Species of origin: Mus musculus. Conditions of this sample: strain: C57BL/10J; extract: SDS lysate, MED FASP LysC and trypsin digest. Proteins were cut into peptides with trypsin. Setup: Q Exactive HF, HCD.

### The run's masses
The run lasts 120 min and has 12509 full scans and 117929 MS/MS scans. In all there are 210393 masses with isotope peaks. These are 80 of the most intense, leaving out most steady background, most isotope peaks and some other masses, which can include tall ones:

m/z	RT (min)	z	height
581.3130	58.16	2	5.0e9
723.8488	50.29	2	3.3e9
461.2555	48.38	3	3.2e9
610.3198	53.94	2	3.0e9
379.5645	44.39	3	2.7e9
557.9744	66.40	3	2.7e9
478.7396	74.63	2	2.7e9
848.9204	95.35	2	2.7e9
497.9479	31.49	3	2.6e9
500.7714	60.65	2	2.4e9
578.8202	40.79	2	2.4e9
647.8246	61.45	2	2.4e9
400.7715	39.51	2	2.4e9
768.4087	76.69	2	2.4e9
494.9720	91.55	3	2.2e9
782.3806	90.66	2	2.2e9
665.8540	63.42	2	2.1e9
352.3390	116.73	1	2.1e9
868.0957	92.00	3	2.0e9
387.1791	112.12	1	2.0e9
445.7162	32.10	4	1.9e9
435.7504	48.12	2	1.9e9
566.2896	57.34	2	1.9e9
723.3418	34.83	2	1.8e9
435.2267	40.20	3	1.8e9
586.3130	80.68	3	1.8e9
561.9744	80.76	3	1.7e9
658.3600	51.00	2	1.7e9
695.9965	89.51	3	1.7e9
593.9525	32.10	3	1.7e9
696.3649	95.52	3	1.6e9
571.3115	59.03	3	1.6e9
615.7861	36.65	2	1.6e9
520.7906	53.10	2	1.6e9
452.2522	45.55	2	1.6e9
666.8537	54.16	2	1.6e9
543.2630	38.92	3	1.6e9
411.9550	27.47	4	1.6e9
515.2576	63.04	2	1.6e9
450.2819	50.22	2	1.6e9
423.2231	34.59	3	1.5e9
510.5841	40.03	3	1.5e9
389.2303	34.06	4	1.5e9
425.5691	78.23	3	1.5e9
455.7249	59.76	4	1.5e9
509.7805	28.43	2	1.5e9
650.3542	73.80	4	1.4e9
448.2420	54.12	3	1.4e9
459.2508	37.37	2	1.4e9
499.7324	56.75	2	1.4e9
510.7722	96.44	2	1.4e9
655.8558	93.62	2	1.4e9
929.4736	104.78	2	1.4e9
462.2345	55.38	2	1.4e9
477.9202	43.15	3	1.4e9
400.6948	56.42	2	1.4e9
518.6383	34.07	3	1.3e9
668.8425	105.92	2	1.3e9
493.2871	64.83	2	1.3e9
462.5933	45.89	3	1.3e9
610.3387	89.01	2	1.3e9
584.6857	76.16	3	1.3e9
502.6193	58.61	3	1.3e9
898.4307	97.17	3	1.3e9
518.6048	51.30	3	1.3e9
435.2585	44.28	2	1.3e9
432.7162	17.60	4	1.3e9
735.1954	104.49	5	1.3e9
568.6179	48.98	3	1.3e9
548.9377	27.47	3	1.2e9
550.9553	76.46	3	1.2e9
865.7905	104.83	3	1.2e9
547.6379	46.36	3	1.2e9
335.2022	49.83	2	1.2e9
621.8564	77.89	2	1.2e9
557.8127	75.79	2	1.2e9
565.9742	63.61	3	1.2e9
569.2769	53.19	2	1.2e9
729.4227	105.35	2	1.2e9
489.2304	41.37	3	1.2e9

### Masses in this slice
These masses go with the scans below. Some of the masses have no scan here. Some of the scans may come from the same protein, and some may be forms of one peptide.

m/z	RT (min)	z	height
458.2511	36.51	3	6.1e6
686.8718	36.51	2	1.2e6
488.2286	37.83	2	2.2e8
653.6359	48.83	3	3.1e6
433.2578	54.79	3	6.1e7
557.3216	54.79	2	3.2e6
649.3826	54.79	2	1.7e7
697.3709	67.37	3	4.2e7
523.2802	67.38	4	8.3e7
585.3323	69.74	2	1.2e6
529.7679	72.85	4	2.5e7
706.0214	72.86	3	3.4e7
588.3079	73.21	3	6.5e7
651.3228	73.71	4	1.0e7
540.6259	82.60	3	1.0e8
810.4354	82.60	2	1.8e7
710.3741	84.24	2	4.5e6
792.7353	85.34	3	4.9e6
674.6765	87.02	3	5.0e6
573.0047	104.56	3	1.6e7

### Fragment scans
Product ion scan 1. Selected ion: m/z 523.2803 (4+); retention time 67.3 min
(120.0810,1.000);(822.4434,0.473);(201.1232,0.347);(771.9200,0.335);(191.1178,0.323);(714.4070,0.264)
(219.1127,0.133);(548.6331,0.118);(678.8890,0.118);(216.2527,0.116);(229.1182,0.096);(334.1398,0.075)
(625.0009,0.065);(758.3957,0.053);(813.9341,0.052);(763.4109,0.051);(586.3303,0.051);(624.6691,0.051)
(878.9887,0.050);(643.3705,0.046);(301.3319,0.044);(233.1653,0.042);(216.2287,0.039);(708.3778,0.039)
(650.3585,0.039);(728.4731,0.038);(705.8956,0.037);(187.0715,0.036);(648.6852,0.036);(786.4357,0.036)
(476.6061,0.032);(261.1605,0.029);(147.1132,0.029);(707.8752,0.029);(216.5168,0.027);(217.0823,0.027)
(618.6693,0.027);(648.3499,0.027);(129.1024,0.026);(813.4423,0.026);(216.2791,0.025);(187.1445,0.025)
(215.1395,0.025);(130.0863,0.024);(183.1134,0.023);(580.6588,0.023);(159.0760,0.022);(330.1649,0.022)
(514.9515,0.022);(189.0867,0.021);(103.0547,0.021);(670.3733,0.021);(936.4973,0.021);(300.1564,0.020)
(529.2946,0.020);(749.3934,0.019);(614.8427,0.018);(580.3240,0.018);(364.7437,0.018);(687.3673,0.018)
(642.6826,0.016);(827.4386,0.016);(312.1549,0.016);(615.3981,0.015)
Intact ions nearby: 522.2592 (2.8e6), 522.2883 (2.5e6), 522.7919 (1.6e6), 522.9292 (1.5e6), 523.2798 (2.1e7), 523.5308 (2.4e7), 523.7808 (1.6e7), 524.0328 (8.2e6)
Match: FADLTDAASRNAELLRQAK
Match probability: 99%
Other possibilities: n/a
Source protein: Glial fibrillary acidic protein (Gfap, P03995)
Fragment annotation: 147.1132 [y1] | 615.3981 [y5] | 728.4731 [y6] | 364.7437 [y6 2+] | 643.3705 [y11 2+] | 678.8890 [y12 2+] | 714.4070 [y13 2+] | 476.6061 [y13 3+] | 771.9200 [y14 2+] | 514.9515 [y14 3+] | 822.4434 [y15 2+] | 548.6331 [y15 3+] | 878.9887 [y16 2+] | 586.3303 [y16 3+] | 936.4973 [y17 2+] | 624.6691 [y17 3+] | 648.3499 [y18 3+] | 219.1127 [b2] | 334.1398 [b3] | 129.1024 [y1-H2O] | 130.0863 [y1-NH3] | 201.1232 [y2-NH3] | 670.3733 [y12-NH3 2+] | 705.8956 [y13-NH3 2+] | 763.4109 [y14-NH3 2+] | 813.4423 [y15-H2O 2+] | 813.9341 [y15-NH3 2+] | 191.1178 [a2] | 159.0760 [AS internal] | 187.0715 [AD internal] | 187.1445 [LT-CO internal] | 189.0867 [TD-CO internal] | 215.1395 [LT internal] | 217.0823 [TD internal] | 229.1182 [DL internal] | 300.1564 [ADL internal] | 312.1549 [DLT-H2O internal] | 330.1649 [DLT internal] | 120.0810 [immonium F] | 625.0009 [y17 3+ 13C] | 648.6852 [y18 3+ 13C]

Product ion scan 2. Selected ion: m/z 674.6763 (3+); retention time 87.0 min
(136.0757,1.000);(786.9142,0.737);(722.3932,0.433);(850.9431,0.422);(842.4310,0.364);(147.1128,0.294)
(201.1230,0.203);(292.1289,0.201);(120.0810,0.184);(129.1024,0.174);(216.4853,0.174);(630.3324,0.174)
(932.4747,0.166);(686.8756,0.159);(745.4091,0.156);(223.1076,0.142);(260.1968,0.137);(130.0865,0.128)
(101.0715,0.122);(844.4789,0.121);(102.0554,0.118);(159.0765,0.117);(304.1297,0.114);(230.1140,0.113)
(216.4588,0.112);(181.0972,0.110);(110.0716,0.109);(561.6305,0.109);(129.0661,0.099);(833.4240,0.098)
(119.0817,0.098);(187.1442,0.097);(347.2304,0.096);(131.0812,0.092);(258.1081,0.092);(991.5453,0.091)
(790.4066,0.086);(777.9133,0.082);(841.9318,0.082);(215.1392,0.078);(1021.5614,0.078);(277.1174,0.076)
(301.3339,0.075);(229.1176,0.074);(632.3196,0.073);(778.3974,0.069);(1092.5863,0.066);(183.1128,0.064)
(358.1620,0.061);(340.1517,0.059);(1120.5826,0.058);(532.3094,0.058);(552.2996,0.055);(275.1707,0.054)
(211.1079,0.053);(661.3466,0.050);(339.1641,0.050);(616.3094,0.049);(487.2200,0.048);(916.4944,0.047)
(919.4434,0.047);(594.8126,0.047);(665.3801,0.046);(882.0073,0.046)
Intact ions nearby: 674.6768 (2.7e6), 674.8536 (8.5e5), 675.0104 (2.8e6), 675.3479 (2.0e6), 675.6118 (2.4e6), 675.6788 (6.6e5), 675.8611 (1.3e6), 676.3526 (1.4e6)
Match: ASYQEALARLEEEGQSLK
Match probability: 99%
Other possibilities: n/a
Source protein: Glial fibrillary acidic protein (Gfap, P03995)
Fragment annotation: 147.1128 [y1] | 260.1968 [y2] | 347.2304 [y3] | 532.3094 [y5] | 661.3466 [y6] | 919.4434 [y8] | 594.8126 [y10 2+] | 630.3324 [y11 2+] | 686.8756 [y12 2+] | 722.3932 [y13 2+] | 786.9142 [y14 2+] | 850.9431 [y15 2+] | 932.4747 [y16 2+] | 159.0765 [b2] | 552.2996 [b10 2+] | 129.1024 [y1-H2O] | 130.0865 [y1-NH3] | 777.9133 [y14-H2O 2+] | 778.3974 [y14-NH3 2+] | 841.9318 [y15-H2O 2+] | 842.4310 [y15-NH3 2+] | 304.1297 [b3-H2O] | 131.0812 [a2] | 183.1128 [SL-H2O internal] | 201.1230 [SL internal] | 230.1140 [QE-CO internal] | 258.1081 [QE internal] | 292.1289 [YQ internal] | 101.0715 [immonium Q] | 102.0554 [immonium E] | 136.0757 [immonium Y]

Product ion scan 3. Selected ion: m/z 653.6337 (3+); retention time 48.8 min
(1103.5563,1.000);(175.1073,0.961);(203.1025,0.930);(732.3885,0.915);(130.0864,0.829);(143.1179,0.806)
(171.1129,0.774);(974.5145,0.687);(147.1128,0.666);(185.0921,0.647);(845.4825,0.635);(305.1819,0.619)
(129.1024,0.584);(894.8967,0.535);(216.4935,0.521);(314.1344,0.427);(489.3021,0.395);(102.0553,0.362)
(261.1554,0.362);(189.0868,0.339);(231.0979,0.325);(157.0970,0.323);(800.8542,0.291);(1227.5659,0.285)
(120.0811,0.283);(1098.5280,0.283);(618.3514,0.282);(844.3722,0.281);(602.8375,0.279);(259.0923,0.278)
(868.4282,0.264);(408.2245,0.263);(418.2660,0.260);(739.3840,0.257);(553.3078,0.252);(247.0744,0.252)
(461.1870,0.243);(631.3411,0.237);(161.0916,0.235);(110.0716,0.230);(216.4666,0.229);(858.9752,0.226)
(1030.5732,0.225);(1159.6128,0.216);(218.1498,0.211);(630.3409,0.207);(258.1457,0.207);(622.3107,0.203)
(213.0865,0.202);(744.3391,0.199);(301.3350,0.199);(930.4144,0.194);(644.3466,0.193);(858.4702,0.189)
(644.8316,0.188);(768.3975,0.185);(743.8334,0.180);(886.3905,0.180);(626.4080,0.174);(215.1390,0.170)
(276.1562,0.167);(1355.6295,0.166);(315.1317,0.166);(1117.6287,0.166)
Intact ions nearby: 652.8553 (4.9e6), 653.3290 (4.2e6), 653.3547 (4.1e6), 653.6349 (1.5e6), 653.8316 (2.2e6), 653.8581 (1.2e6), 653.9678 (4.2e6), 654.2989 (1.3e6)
Match: VATSNMQETEEWYRSK
Match probability: 99%
Other possibilities: n/a
Source protein: Glial fibrillary acidic protein (Gfap, P03995)
Fragment annotation: 147.1128 [y1] | 553.3078 [y4] | 739.3840 [y5] | 868.4282 [y6] | 1098.5280 [y8] | 1227.5659 [y9] | 1355.6295 [y10] | 743.8334 [y11 2+] | 800.8542 [y12 2+] | 844.3722 [y13 2+] | 894.8967 [y14 2+] | 930.4144 [y15 2+] | 171.1129 [b2] | 129.1024 [y1-H2O] | 130.0864 [y1-NH3] | 886.3905 [y14-NH3 2+] | 143.1179 [a2] | 102.0553 [immonium E] | 744.3391 [y11 2+ 13C]

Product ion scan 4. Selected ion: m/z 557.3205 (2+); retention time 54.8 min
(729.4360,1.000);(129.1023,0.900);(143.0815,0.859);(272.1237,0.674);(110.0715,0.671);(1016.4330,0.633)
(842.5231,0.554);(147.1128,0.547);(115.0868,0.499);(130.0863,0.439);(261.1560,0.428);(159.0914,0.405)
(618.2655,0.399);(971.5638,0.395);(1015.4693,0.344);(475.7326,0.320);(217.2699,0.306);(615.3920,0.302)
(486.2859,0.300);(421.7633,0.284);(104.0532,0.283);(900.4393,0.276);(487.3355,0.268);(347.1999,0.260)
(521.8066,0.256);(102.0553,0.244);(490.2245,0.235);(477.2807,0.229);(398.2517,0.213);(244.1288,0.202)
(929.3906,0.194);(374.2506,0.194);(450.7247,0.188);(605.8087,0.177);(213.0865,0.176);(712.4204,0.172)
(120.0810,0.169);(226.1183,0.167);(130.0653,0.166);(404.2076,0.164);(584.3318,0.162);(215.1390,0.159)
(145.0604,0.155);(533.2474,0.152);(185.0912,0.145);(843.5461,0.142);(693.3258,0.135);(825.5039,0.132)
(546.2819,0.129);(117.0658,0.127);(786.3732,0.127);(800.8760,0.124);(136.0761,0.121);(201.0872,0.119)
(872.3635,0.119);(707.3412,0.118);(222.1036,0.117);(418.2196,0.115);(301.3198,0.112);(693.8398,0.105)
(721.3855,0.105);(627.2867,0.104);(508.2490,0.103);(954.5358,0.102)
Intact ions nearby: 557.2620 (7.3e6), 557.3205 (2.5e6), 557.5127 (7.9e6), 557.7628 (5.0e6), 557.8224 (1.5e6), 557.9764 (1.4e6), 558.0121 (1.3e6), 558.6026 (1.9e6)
Match: AAELNQLRAK
Match probability: 99%
Other possibilities: n/a
Source protein: Glial fibrillary acidic protein (Gfap, P03995)
Fragment annotation: 147.1128 [y1] | 374.2506 [y3] | 487.3355 [y4] | 615.3920 [y5] | 729.4360 [y6] | 842.5231 [y7] | 421.7633 [y7 2+] | 971.5638 [y8] | 486.2859 [y8 2+] | 521.8066 [y9 2+] | 143.0815 [b2] | 272.1237 [b3] | 129.1023 [y1-H2O] | 130.0863 [y1-NH3] | 954.5358 [y8-NH3] | 477.2807 [y8-H2O 2+] | 115.0868 [a2] | 244.1288 [a3] | 201.0872 [AE internal] | 398.2517 [QLR internal] | 102.0553 [immonium E]

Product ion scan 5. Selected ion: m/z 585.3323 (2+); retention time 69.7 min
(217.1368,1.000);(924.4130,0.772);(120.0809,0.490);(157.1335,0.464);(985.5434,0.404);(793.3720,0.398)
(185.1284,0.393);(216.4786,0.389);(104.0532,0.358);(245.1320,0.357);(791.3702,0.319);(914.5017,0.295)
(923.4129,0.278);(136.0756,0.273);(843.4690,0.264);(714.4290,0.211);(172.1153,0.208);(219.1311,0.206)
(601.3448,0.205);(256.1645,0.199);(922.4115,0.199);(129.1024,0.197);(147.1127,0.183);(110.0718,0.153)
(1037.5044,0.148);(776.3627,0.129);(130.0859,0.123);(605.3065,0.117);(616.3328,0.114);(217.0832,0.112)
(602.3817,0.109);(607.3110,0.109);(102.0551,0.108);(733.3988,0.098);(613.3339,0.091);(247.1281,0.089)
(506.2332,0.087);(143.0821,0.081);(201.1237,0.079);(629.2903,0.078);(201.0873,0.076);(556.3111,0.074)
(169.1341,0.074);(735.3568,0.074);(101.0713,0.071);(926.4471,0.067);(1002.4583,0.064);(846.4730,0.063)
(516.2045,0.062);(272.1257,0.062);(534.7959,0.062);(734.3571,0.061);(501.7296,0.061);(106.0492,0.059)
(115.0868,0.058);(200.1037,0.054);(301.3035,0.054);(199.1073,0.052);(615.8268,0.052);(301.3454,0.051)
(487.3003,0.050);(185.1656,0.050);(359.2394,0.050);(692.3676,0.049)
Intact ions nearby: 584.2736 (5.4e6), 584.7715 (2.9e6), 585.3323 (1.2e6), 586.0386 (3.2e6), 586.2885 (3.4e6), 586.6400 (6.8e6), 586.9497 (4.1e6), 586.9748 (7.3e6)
Match: ALAAELNQLRA
Match probability: 90%
Other possibilities: n/a
Source protein: Glial fibrillary acidic protein (Gfap, P03995)
Fragment annotation: 359.2394 [y3] | 487.3003 [y4] | 601.3448 [y5] | 714.4290 [y6] | 843.4690 [y7] | 914.5017 [y8] | 985.5434 [y9] | 185.1284 [b2] | 256.1645 [b3] | 157.1335 [a2] | 272.1257 [AAE internal] | 101.0713 [immonium Q] | 102.0551 [immonium E]

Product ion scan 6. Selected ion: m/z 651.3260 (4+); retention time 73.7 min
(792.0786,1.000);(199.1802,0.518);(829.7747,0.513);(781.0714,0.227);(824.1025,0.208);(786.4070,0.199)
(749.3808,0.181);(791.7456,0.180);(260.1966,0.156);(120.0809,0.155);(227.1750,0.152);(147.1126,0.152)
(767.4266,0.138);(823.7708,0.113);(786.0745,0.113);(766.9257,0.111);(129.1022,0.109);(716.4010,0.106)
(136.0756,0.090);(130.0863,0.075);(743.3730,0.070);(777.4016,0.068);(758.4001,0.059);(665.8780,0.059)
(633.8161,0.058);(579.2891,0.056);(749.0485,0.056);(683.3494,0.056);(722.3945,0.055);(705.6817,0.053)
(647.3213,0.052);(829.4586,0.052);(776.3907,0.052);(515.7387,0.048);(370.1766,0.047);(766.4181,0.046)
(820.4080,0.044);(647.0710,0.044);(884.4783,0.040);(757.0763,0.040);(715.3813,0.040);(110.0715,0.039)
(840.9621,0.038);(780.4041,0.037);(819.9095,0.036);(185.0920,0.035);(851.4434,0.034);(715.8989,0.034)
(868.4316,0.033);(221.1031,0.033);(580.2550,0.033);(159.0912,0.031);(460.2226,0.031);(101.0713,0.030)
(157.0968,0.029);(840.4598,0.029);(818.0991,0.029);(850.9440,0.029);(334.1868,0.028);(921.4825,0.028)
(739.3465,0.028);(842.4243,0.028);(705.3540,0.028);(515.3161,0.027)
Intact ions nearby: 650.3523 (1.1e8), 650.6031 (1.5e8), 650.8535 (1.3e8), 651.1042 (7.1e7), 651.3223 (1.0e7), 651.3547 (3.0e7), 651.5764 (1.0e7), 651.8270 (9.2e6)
Compared with scan 2, the neutral mass is about 580.27 Da heavier. Recurring here: scan 2's y1, y2, y13 2+ and y15 2+. Moved by the same mass, divided by the ion's charge: scan 2's b2 to 739.3465 (b7 here), b10 2+ to 842.4243 (b15 2+ here).
Match: HARESASYQEALARLEEEGQSLK
Match probability: 90%
Other possibilities: n/a
Source protein: Glial fibrillary acidic protein (Gfap, P03995)
Fragment annotation: 147.1126 [y1] | 260.1966 [y2] | 460.2226 [y8 2+] | 722.3945 [y13 2+] | 850.9440 [y15 2+] | 739.3465 [b7] | 370.1766 [b7 2+] | 515.7387 [b9 2+] | 580.2550 [b10 2+] | 842.4243 [b15 2+] | 129.1022 [y1-H2O] | 130.0863 [y1-NH3] | 647.0710 [parent-NH3 4+] | 101.0713 [immonium Q] | 110.0715 [immonium H] | 136.0756 [immonium Y] | 647.3213 [parent-NH3 4+ 13C] | 851.4434 [y15 2+ 13C]

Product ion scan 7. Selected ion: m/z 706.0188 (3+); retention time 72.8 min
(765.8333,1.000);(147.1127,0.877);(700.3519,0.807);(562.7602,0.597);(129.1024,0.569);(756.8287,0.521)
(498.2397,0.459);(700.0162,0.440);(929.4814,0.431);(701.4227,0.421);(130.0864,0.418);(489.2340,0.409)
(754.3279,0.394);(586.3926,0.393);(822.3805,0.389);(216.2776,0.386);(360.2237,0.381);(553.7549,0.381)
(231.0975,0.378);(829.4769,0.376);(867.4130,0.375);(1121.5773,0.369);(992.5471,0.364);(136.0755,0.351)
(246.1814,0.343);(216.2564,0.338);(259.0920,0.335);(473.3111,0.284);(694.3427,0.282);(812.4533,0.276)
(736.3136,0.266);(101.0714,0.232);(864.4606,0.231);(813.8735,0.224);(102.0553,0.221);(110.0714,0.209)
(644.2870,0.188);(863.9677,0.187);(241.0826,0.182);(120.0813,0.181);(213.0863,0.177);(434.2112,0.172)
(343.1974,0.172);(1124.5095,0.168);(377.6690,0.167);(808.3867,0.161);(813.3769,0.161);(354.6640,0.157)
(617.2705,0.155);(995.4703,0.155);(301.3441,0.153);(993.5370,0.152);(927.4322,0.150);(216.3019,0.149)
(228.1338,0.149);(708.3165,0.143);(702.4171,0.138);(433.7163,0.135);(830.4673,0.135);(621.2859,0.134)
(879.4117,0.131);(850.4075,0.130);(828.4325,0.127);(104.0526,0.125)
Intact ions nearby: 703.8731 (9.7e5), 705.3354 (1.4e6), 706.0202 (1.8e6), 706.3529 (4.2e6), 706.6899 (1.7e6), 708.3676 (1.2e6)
Match: EEMARHLQEYQDLLNVK
Match probability: 99%
Other possibilities: n/a
Source protein: Glial fibrillary acidic protein (Gfap, P03995)
Fragment annotation: 147.1127 [y1] | 246.1814 [y2] | 360.2237 [y3] | 473.3111 [y4] | 586.3926 [y5] | 701.4227 [y6] | 829.4769 [y7] | 992.5471 [y8] | 1121.5773 [y9] | 863.9677 [y14 2+] | 929.4814 [y15 2+] | 259.0920 [b2] | 617.2705 [b5] | 754.3279 [b6] | 377.6690 [b6 2+] | 867.4130 [b7] | 434.2112 [b7 2+] | 995.4703 [b8] | 498.2397 [b8 2+] | 1124.5095 [b9] | 562.7602 [b9 2+] | 644.2870 [b10 2+] | 708.3165 [b11 2+] | 765.8333 [b12 2+] | 822.3805 [b13 2+] | 129.1024 [y1-H2O] | 130.0864 [y1-NH3] | 343.1974 [y3-NH3] | 812.4533 [y7-NH3] | 241.0826 [b2-H2O] | 736.3136 [b6-H2O] | 489.2340 [b8-H2O 2+] | 553.7549 [b9-H2O 2+] | 756.8287 [b12-H2O 2+] | 813.3769 [b13-H2O 2+] | 813.8735 [b13-NH3 2+] | 927.4322 [b15-NH3 2+] | 102.0553 [a1] | 231.0975 [a2] | 700.0162 [parent-H2O 3+] | 700.3519 [parent-NH3 3+] | 228.1338 [LN internal] | 101.0714 [immonium Q] | 104.0526 [immonium M] | 110.0714 [immonium H] | 136.0755 [immonium Y]

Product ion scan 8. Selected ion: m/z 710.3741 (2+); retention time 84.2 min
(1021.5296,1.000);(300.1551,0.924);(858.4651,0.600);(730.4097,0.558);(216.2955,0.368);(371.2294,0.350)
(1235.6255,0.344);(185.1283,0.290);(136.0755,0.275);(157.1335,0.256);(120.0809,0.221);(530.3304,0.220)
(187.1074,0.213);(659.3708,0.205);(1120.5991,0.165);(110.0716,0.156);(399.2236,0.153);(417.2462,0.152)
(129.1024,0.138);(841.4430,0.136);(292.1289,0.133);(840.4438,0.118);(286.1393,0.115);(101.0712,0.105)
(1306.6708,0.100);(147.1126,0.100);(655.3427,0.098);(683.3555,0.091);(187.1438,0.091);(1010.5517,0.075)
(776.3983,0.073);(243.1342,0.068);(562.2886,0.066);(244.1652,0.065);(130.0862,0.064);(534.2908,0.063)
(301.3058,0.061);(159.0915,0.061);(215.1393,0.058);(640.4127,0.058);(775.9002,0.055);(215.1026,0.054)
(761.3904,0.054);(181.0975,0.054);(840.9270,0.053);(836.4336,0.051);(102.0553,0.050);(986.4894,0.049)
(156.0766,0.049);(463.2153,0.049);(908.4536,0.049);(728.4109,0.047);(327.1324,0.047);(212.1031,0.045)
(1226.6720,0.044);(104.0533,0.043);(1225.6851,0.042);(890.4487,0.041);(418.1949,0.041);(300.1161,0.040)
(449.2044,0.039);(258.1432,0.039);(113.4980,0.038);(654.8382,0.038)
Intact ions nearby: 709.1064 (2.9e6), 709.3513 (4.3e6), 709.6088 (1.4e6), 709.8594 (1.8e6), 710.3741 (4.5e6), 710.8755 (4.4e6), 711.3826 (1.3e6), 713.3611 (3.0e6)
Match: LADVYQAELREL
Match probability: 99%
Other possibilities: n/a
Source protein: Glial fibrillary acidic protein (Gfap, P03995)
Fragment annotation: 417.2462 [y3] | 530.3304 [y4] | 659.3708 [y5] | 730.4097 [y6] | 858.4651 [y7] | 1021.5296 [y8] | 1120.5991 [y9] | 1235.6255 [y10] | 1306.6708 [y11] | 185.1283 [b2] | 300.1551 [b3] | 399.2236 [b4] | 562.2886 [b5] | 761.3904 [b7] | 243.1342 [y2-H2O] | 841.4430 [y7-NH3] | 986.4894 [b9-NH3] | 157.1335 [a2] | 371.2294 [a4] | 534.2908 [a5] | 187.1074 [DV-CO internal] | 215.1026 [DV internal] | 286.1393 [ADV internal] | 292.1289 [YQ internal] | 449.2044 [ADVY internal] | 101.0712 [immonium Q] | 102.0553 [immonium E] | 136.0755 [immonium Y]

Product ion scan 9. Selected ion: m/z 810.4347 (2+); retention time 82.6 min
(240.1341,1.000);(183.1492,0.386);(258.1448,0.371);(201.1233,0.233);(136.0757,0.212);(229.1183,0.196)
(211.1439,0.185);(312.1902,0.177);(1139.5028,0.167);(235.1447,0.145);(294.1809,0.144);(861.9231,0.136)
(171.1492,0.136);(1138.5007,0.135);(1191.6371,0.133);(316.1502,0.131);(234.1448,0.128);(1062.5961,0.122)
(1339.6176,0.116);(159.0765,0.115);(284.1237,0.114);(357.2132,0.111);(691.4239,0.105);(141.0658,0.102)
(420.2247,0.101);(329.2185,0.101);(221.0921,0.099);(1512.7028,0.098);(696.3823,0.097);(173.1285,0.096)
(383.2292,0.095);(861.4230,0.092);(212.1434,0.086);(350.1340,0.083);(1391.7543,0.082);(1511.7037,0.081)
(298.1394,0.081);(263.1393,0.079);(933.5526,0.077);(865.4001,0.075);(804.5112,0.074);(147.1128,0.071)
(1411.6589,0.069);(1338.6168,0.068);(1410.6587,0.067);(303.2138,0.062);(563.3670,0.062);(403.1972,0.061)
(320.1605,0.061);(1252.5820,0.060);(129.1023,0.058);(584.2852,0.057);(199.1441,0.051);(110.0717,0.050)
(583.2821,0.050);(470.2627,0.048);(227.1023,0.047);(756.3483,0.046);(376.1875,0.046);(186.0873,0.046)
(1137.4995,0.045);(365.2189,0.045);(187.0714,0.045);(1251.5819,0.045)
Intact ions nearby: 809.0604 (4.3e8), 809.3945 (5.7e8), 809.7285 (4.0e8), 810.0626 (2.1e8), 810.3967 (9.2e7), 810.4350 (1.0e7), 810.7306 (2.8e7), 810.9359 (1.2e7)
Match: VESLEEEIQFLRK
Match probability: 99%
Other possibilities: n/a
Source protein: Glial fibrillary acidic protein (Gfap, P03995)
Fragment annotation: 147.1128 [y1] | 303.2138 [y2] | 563.3670 [y4] | 691.4239 [y5] | 804.5112 [y6] | 933.5526 [y7] | 1062.5961 [y8] | 1191.6371 [y9] | 1391.7543 [y11] | 696.3823 [y11 2+] | 229.1183 [b2] | 316.1502 [b3] | 129.1023 [y1-H2O] | 298.1394 [b3-H2O] | 201.1233 [a2]

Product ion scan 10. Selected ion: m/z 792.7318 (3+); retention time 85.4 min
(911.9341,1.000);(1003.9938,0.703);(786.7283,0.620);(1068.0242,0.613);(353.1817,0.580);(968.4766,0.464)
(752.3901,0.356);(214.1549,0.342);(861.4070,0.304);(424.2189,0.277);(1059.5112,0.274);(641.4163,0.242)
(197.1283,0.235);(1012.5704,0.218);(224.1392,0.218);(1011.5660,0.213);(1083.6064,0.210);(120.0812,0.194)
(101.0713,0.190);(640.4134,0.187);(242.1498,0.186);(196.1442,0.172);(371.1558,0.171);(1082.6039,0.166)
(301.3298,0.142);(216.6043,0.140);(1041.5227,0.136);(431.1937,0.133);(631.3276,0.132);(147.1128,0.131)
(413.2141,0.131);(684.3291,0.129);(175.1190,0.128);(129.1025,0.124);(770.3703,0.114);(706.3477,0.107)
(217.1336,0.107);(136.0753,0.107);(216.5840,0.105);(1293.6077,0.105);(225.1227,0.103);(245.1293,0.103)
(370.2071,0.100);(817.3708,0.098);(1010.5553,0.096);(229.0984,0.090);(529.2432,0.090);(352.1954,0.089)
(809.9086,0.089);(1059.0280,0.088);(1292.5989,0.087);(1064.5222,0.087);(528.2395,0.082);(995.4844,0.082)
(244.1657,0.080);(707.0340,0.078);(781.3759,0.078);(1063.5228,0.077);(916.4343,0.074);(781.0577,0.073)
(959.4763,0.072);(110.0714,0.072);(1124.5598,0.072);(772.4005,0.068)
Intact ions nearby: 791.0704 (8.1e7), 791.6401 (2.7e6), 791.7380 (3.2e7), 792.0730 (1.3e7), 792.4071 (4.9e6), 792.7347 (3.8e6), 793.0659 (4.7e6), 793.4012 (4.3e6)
Match: QLQALTCDLESLRGTNESLER
Match probability: 99%
Other possibilities: n/a
Source protein: Glial fibrillary acidic protein (Gfap, P03995)
Fragment annotation: 175.1190 [y1] | 631.3276 [y11 2+] | 752.3901 [y13 2+] | 809.9086 [y14 2+] | 861.4070 [y15 2+] | 911.9341 [y16 2+] | 968.4766 [y17 2+] | 1003.9938 [y18 2+] | 1068.0242 [y19 2+] | 1124.5598 [y20 2+] | 242.1498 [b2] | 370.2071 [b3] | 959.4763 [y17-H2O 2+] | 995.4844 [y18-NH3 2+] | 1059.5112 [y19-NH3 2+] | 224.1392 [b2-H2O] | 225.1227 [b2-NH3] | 352.1954 [b3-H2O] | 353.1817 [b3-NH3] | 424.2189 [b4-NH3] | 101.0713 [a1] | 214.1549 [a2] | 786.7283 [parent-H2O 3+]

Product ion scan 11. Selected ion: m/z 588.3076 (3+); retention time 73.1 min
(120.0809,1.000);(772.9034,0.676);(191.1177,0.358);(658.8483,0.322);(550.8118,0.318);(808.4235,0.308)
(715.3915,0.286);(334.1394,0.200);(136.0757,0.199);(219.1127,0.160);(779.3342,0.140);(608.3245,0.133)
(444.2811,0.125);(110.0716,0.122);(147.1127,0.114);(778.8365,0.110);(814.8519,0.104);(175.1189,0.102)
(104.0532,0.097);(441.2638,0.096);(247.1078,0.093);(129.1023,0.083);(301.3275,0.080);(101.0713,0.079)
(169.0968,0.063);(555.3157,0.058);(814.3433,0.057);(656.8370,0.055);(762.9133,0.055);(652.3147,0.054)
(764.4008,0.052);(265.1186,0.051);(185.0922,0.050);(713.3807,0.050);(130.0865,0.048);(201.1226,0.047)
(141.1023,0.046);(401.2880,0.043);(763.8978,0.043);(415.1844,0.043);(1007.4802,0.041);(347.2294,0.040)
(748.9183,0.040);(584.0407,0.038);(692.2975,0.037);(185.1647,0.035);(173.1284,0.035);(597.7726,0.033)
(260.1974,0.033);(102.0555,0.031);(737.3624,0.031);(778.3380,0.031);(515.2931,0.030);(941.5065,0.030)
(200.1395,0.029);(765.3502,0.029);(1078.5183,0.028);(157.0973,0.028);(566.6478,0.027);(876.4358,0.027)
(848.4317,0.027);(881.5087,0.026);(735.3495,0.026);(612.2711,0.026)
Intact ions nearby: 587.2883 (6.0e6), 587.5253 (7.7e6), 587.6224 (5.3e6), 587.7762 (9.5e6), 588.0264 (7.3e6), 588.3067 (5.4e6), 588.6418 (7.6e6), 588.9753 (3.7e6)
Compared with scan 1, the neutral mass is about 327.19 Da lighter. Shared peaks include scan 1's b2 and b3. Moved by the same mass, divided by the ion's charge: that scan's y6 to 401.2880 (y3 here), y12 2+ to 515.2931 (y9 2+ here), y13 2+ to 550.8118 (y10 2+ here), y14 2+ to 608.3245 (y11 2+ here), y15 2+ to 658.8483 (y12 2+ here).
Match: FADLTDAASRNAELLR
Match probability: 99%
Other possibilities: n/a
Source protein: Glial fibrillary acidic protein (Gfap, P03995)
Fragment annotation: 175.1189 [y1] | 401.2880 [y3] | 515.2931 [y9 2+] | 550.8118 [y10 2+] | 608.3245 [y11 2+] | 658.8483 [y12 2+] | 715.3915 [y13 2+] | 772.9034 [y14 2+] | 808.4235 [y15 2+] | 219.1127 [b2] | 334.1394 [b3] | 763.8978 [y14-H2O 2+] | 191.1177 [a2] | 102.0555 [immonium E] | 120.0809 [immonium F] | 764.4008 [y14-H2O 2+ 13C]

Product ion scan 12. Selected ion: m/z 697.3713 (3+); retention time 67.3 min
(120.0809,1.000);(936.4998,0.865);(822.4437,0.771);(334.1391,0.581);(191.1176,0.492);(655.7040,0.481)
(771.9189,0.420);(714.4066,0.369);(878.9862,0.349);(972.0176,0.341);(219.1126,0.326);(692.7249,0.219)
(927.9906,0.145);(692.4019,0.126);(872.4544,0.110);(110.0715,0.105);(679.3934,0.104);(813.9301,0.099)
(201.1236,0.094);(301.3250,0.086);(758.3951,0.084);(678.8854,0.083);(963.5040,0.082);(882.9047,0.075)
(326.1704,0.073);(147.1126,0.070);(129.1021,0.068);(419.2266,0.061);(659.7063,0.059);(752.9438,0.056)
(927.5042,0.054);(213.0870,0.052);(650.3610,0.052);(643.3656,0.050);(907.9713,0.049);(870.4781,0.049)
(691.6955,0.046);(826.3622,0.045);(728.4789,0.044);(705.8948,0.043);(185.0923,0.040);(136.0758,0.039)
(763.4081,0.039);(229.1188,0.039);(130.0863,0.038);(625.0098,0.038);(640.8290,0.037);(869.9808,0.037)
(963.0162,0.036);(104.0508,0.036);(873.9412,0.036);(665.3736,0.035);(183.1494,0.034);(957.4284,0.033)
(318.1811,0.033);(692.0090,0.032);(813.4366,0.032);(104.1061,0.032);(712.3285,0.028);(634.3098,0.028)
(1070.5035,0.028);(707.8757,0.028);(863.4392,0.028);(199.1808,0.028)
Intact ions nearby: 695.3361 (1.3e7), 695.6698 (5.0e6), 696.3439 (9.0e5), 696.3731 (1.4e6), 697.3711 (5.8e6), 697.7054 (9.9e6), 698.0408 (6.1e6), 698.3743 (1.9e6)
Same neutral mass as scan 1, at another charge and at about the same time. The peaks in common include that scan's y6, y11 2+, y12 2+, y13 2+, y14 2+, y15 2+, y16 2+ and y17 2+.
Match: FADLTDAASRNAELLRQAK
Match probability: 99%
Other possibilities: n/a
Source protein: Glial fibrillary acidic protein (Gfap, P03995)
Fragment annotation: 147.1126 [y1] | 728.4789 [y6] | 643.3656 [y11 2+] | 678.8854 [y12 2+] | 714.4066 [y13 2+] | 771.9189 [y14 2+] | 822.4437 [y15 2+] | 878.9862 [y16 2+] | 936.4998 [y17 2+] | 972.0176 [y18 2+] | 219.1126 [b2] | 334.1391 [b3] | 129.1021 [y1-H2O] | 130.0863 [y1-NH3] | 201.1236 [y2-NH3] | 705.8948 [y13-NH3 2+] | 763.4081 [y14-NH3 2+] | 813.4366 [y15-H2O 2+] | 813.9301 [y15-NH3 2+] | 869.9808 [y16-H2O 2+] | 870.4781 [y16-NH3 2+] | 963.0162 [y18-H2O 2+] | 191.1176 [a2] | 691.6955 [parent-NH3 3+] | 229.1188 [DL internal] | 120.0809 [immonium F] | 679.3934 [y12 2+ 13C]

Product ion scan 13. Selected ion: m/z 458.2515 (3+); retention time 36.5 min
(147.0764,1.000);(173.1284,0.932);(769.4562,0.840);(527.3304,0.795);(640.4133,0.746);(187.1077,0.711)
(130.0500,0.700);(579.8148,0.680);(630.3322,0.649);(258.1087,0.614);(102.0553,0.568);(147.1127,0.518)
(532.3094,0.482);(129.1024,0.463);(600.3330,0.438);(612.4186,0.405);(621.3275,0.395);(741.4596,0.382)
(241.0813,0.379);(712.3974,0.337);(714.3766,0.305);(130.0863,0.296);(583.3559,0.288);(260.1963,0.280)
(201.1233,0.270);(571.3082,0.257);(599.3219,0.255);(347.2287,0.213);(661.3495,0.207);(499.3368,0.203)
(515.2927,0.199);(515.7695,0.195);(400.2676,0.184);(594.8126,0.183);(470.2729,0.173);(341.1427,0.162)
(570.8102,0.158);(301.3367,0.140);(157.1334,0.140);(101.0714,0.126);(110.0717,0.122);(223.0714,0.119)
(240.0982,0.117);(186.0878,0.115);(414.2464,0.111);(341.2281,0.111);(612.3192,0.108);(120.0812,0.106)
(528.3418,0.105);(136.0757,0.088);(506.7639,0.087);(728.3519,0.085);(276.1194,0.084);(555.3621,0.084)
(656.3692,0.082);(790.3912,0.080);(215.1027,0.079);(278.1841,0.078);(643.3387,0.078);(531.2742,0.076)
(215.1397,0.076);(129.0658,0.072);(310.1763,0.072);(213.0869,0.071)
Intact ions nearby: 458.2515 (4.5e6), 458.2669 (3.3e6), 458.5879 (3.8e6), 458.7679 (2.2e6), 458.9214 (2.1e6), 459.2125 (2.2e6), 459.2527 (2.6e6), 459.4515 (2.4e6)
Relative to scan 2, this peptide measures about 649.27 Da lighter. Recurring here: scan 2's y1, y2, y3, y5, y6, y10 2+ and y11 2+.
Match: LARLEEEGQSLK
Match probability: 99%
Other possibilities: n/a
Source protein: Glial fibrillary acidic protein (Gfap, P03995)
Fragment annotation: 147.1127 [y1] | 260.1963 [y2] | 347.2287 [y3] | 532.3094 [y5] | 661.3495 [y6] | 790.3912 [y7] | 594.8126 [y10 2+] | 630.3322 [y11 2+] | 341.2281 [b3] | 583.3559 [b5] | 712.3974 [b6] | 129.1024 [y1-H2O] | 130.0863 [y1-NH3] | 643.3387 [y6-H2O] | 621.3275 [y11-H2O 2+] | 157.1334 [a2] | 555.3621 [a5] | 470.2729 [ARLE internal] | 101.0714 [immonium Q] | 102.0553 [immonium E]

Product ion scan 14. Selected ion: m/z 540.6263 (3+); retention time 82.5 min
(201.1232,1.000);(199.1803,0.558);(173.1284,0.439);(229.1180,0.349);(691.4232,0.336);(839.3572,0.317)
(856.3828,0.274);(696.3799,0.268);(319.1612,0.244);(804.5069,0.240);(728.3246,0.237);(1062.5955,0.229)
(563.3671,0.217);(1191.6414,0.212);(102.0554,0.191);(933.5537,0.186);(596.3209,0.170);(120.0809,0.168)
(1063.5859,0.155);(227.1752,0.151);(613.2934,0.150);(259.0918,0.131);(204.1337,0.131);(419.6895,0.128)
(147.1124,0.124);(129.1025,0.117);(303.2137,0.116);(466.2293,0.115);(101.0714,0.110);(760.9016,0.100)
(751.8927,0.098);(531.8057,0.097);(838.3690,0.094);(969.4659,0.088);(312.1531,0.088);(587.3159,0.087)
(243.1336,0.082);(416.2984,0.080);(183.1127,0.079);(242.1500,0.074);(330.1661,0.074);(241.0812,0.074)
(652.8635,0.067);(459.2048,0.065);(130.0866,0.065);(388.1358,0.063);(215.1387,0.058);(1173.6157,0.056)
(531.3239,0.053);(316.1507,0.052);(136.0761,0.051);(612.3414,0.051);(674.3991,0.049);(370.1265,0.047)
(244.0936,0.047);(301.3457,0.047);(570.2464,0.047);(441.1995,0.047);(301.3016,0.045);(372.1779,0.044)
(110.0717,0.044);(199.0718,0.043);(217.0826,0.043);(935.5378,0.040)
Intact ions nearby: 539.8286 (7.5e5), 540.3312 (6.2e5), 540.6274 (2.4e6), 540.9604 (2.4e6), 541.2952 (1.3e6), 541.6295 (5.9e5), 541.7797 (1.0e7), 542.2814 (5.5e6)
Same neutral mass as scan 9, at another charge and at about the same time. Recurring here: that scan's y2, y4, y5, y6, y7, y8, y9 and y11 2+.
Match: VESLEEEIQFLRK
Match probability: 99%
Other possibilities: n/a
Source protein: Glial fibrillary acidic protein (Gfap, P03995)
Fragment annotation: 147.1124 [y1] | 303.2137 [y2] | 416.2984 [y3] | 563.3671 [y4] | 691.4232 [y5] | 804.5069 [y6] | 933.5537 [y7] | 1062.5955 [y8] | 531.8057 [y8 2+] | 1191.6414 [y9] | 596.3209 [y9 2+] | 652.8635 [y10 2+] | 696.3799 [y11 2+] | 760.9016 [y12 2+] | 229.1180 [b2] | 316.1507 [b3] | 129.1025 [y1-H2O] | 130.0866 [y1-NH3] | 674.3991 [y5-NH3] | 1173.6157 [y9-H2O] | 587.3159 [y9-H2O 2+] | 751.8927 [y12-H2O 2+] | 201.1232 [a2] | 199.0718 [ES-H2O internal] | 215.1387 [LE-CO internal] | 217.0826 [ES internal] | 241.0812 [EE-H2O internal] | 242.1500 [IQ internal] | 243.1336 [LE internal] | 259.0918 [EE internal] | 312.1531 [ESL-H2O internal] | 330.1661 [ESL internal] | 370.1265 [EEE-H2O internal] | 372.1779 [LEE internal] | 388.1358 [EEE internal] | 101.0714 [immonium Q] | 102.0554 [immonium E] | 120.0809 [immonium F]

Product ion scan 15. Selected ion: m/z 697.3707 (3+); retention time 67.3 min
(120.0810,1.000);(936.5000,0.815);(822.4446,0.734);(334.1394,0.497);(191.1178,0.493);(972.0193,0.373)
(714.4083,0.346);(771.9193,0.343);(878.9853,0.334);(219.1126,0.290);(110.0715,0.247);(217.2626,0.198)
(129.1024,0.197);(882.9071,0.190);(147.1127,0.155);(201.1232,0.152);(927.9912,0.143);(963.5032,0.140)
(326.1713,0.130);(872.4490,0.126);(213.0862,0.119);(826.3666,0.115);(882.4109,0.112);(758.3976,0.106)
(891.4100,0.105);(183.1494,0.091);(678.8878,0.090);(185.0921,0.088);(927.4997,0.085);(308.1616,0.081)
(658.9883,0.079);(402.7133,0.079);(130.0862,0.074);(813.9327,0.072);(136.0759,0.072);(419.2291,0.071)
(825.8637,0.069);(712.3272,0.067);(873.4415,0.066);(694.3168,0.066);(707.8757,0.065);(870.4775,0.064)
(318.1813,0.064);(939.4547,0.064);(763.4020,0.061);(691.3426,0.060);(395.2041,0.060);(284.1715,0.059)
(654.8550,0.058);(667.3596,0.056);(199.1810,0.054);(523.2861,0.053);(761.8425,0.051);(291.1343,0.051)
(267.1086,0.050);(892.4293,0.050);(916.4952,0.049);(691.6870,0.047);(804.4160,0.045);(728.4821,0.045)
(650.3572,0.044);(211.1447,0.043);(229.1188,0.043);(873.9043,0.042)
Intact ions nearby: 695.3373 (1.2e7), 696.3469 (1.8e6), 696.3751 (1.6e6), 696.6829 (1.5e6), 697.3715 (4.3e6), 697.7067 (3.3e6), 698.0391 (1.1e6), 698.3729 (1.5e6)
Same precursor as scan 12 and at about the same time. Recurring here: that scan's y6, y12 2+, y13 2+, y14 2+, y15 2+, y16 2+, y17 2+ and y18 2+.
Match: FADLTDAASRNAELLRQAK
Match probability: 99%
Other possibilities: n/a
Source protein: Glial fibrillary acidic protein (Gfap, P03995)
Fragment annotation: 147.1127 [y1] | 728.4821 [y6] | 678.8878 [y12 2+] | 714.4083 [y13 2+] | 771.9193 [y14 2+] | 822.4446 [y15 2+] | 878.9853 [y16 2+] | 936.5000 [y17 2+] | 972.0193 [y18 2+] | 219.1126 [b2] | 334.1394 [b3] | 129.1024 [y1-H2O] | 130.0862 [y1-NH3] | 201.1232 [y2-NH3] | 763.4020 [y14-NH3 2+] | 813.9327 [y15-NH3 2+] | 870.4775 [y16-NH3 2+] | 927.4997 [y17-H2O 2+] | 963.5032 [b18-H2O 2+] | 191.1178 [a2] | 229.1188 [DL internal] | 120.0810 [immonium F]

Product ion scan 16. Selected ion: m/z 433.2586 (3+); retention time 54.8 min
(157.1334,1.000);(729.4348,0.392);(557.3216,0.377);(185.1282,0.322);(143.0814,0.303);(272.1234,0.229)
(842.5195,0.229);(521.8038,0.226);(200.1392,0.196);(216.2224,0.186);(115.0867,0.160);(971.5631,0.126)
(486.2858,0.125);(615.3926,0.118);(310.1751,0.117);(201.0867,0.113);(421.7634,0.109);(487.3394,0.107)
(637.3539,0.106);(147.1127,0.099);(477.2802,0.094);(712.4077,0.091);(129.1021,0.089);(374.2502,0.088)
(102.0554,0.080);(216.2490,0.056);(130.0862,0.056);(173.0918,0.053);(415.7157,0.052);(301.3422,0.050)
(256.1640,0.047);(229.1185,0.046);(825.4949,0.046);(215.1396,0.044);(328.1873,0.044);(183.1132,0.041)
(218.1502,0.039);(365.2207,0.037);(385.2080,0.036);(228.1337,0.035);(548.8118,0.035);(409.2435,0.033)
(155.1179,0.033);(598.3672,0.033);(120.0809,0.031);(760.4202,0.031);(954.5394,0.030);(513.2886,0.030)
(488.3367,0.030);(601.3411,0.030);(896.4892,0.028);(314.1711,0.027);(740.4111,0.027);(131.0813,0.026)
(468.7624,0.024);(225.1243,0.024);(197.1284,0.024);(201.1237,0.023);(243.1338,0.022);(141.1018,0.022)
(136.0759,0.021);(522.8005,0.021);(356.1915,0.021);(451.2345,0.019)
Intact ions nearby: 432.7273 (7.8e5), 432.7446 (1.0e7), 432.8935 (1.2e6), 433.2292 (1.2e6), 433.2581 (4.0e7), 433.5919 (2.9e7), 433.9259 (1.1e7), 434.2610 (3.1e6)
Compared with scan 5, this peptide measures about 128.10 Da heavier. Shared peaks include that scan's b2 and b3. Moved by the same mass: that scan's y3 to 487.3394 (y4 here), y4 to 615.3926 (y5 here), y5 to 729.4348 (y6 here), y6 to 842.5195 (y7 here), y7 to 971.5631 (y8 here).
Match: ALAAELNQLRAK
Match probability: 99%
Other possibilities: n/a
Source protein: Glial fibrillary acidic protein (Gfap, P03995)
Fragment annotation: 147.1127 [y1] | 218.1502 [y2] | 374.2502 [y3] | 487.3394 [y4] | 615.3926 [y5] | 729.4348 [y6] | 365.2207 [y6 2+] | 842.5195 [y7] | 421.7634 [y7 2+] | 971.5631 [y8] | 486.2858 [y8 2+] | 521.8038 [y9 2+] | 557.3216 [y10 2+] | 185.1282 [b2] | 256.1640 [b3] | 129.1021 [y1-H2O] | 130.0862 [y1-NH3] | 200.1392 [y2-H2O] | 201.1237 [y2-NH3] | 598.3672 [y5-NH3] | 712.4077 [y6-NH3] | 825.4949 [y7-NH3] | 954.5394 [y8-NH3] | 477.2802 [y8-H2O 2+] | 513.2886 [y9-NH3 2+] | 548.8118 [y10-NH3 2+] | 157.1334 [a2] | 115.0867 [AA-CO internal] | 143.0814 [AA internal] | 173.0918 [AE-CO internal] | 201.0867 [AE internal] | 215.1396 [EL-CO internal] | 225.1243 [EL-H2O internal] | 228.1337 [LN internal] | 243.1338 [EL internal] | 272.1234 [AAE internal] | 314.1711 [AEL internal] | 356.1915 [LNQ internal] | 385.2080 [LAAE internal] | 102.0554 [immonium E]

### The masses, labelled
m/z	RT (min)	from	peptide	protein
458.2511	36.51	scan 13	LARLEEEGQSLK	Gfap
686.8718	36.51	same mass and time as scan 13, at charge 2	LARLEEEGQSLK	Gfap
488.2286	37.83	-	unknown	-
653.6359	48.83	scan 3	VATSNMQETEEWYRSK	Gfap
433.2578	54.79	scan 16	ALAAELNQLRAK	Gfap
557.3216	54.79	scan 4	AAELNQLRAK	Gfap
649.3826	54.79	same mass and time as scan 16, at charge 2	ALAAELNQLRAK	Gfap
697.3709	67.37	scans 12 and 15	FADLTDAASRNAELLRQAK	Gfap
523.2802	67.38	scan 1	FADLTDAASRNAELLRQAK	Gfap
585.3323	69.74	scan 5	ALAAELNQLRA	Gfap
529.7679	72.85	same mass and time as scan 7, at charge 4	EEMARHLQEYQDLLNVK	Gfap
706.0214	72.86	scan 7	EEMARHLQEYQDLLNVK	Gfap
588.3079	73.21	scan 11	FADLTDAASRNAELLR	Gfap
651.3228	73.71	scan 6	HARESASYQEALARLEEEGQSLK	Gfap
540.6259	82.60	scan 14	VESLEEEIQFLRK	Gfap
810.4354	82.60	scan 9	VESLEEEIQFLRK	Gfap
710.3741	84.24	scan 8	LADVYQAELREL	Gfap
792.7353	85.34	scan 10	QLQALTCDLESLRGTNESLER	Gfap
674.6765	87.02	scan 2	ASYQEALARLEEEGQSLK	Gfap
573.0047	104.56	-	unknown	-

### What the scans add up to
- Scans 1, 2, 3, 4, 5, 6, 7, 8, 9, 10, 11, 12, 13, 14, 15 and 16: 13 peptides of Glial fibrillary acidic protein (Gfap, P03995). These scans cover residues 93-104, 109-120, 187-199, 242-276, 285-305 and 314-353 of its 430 residues.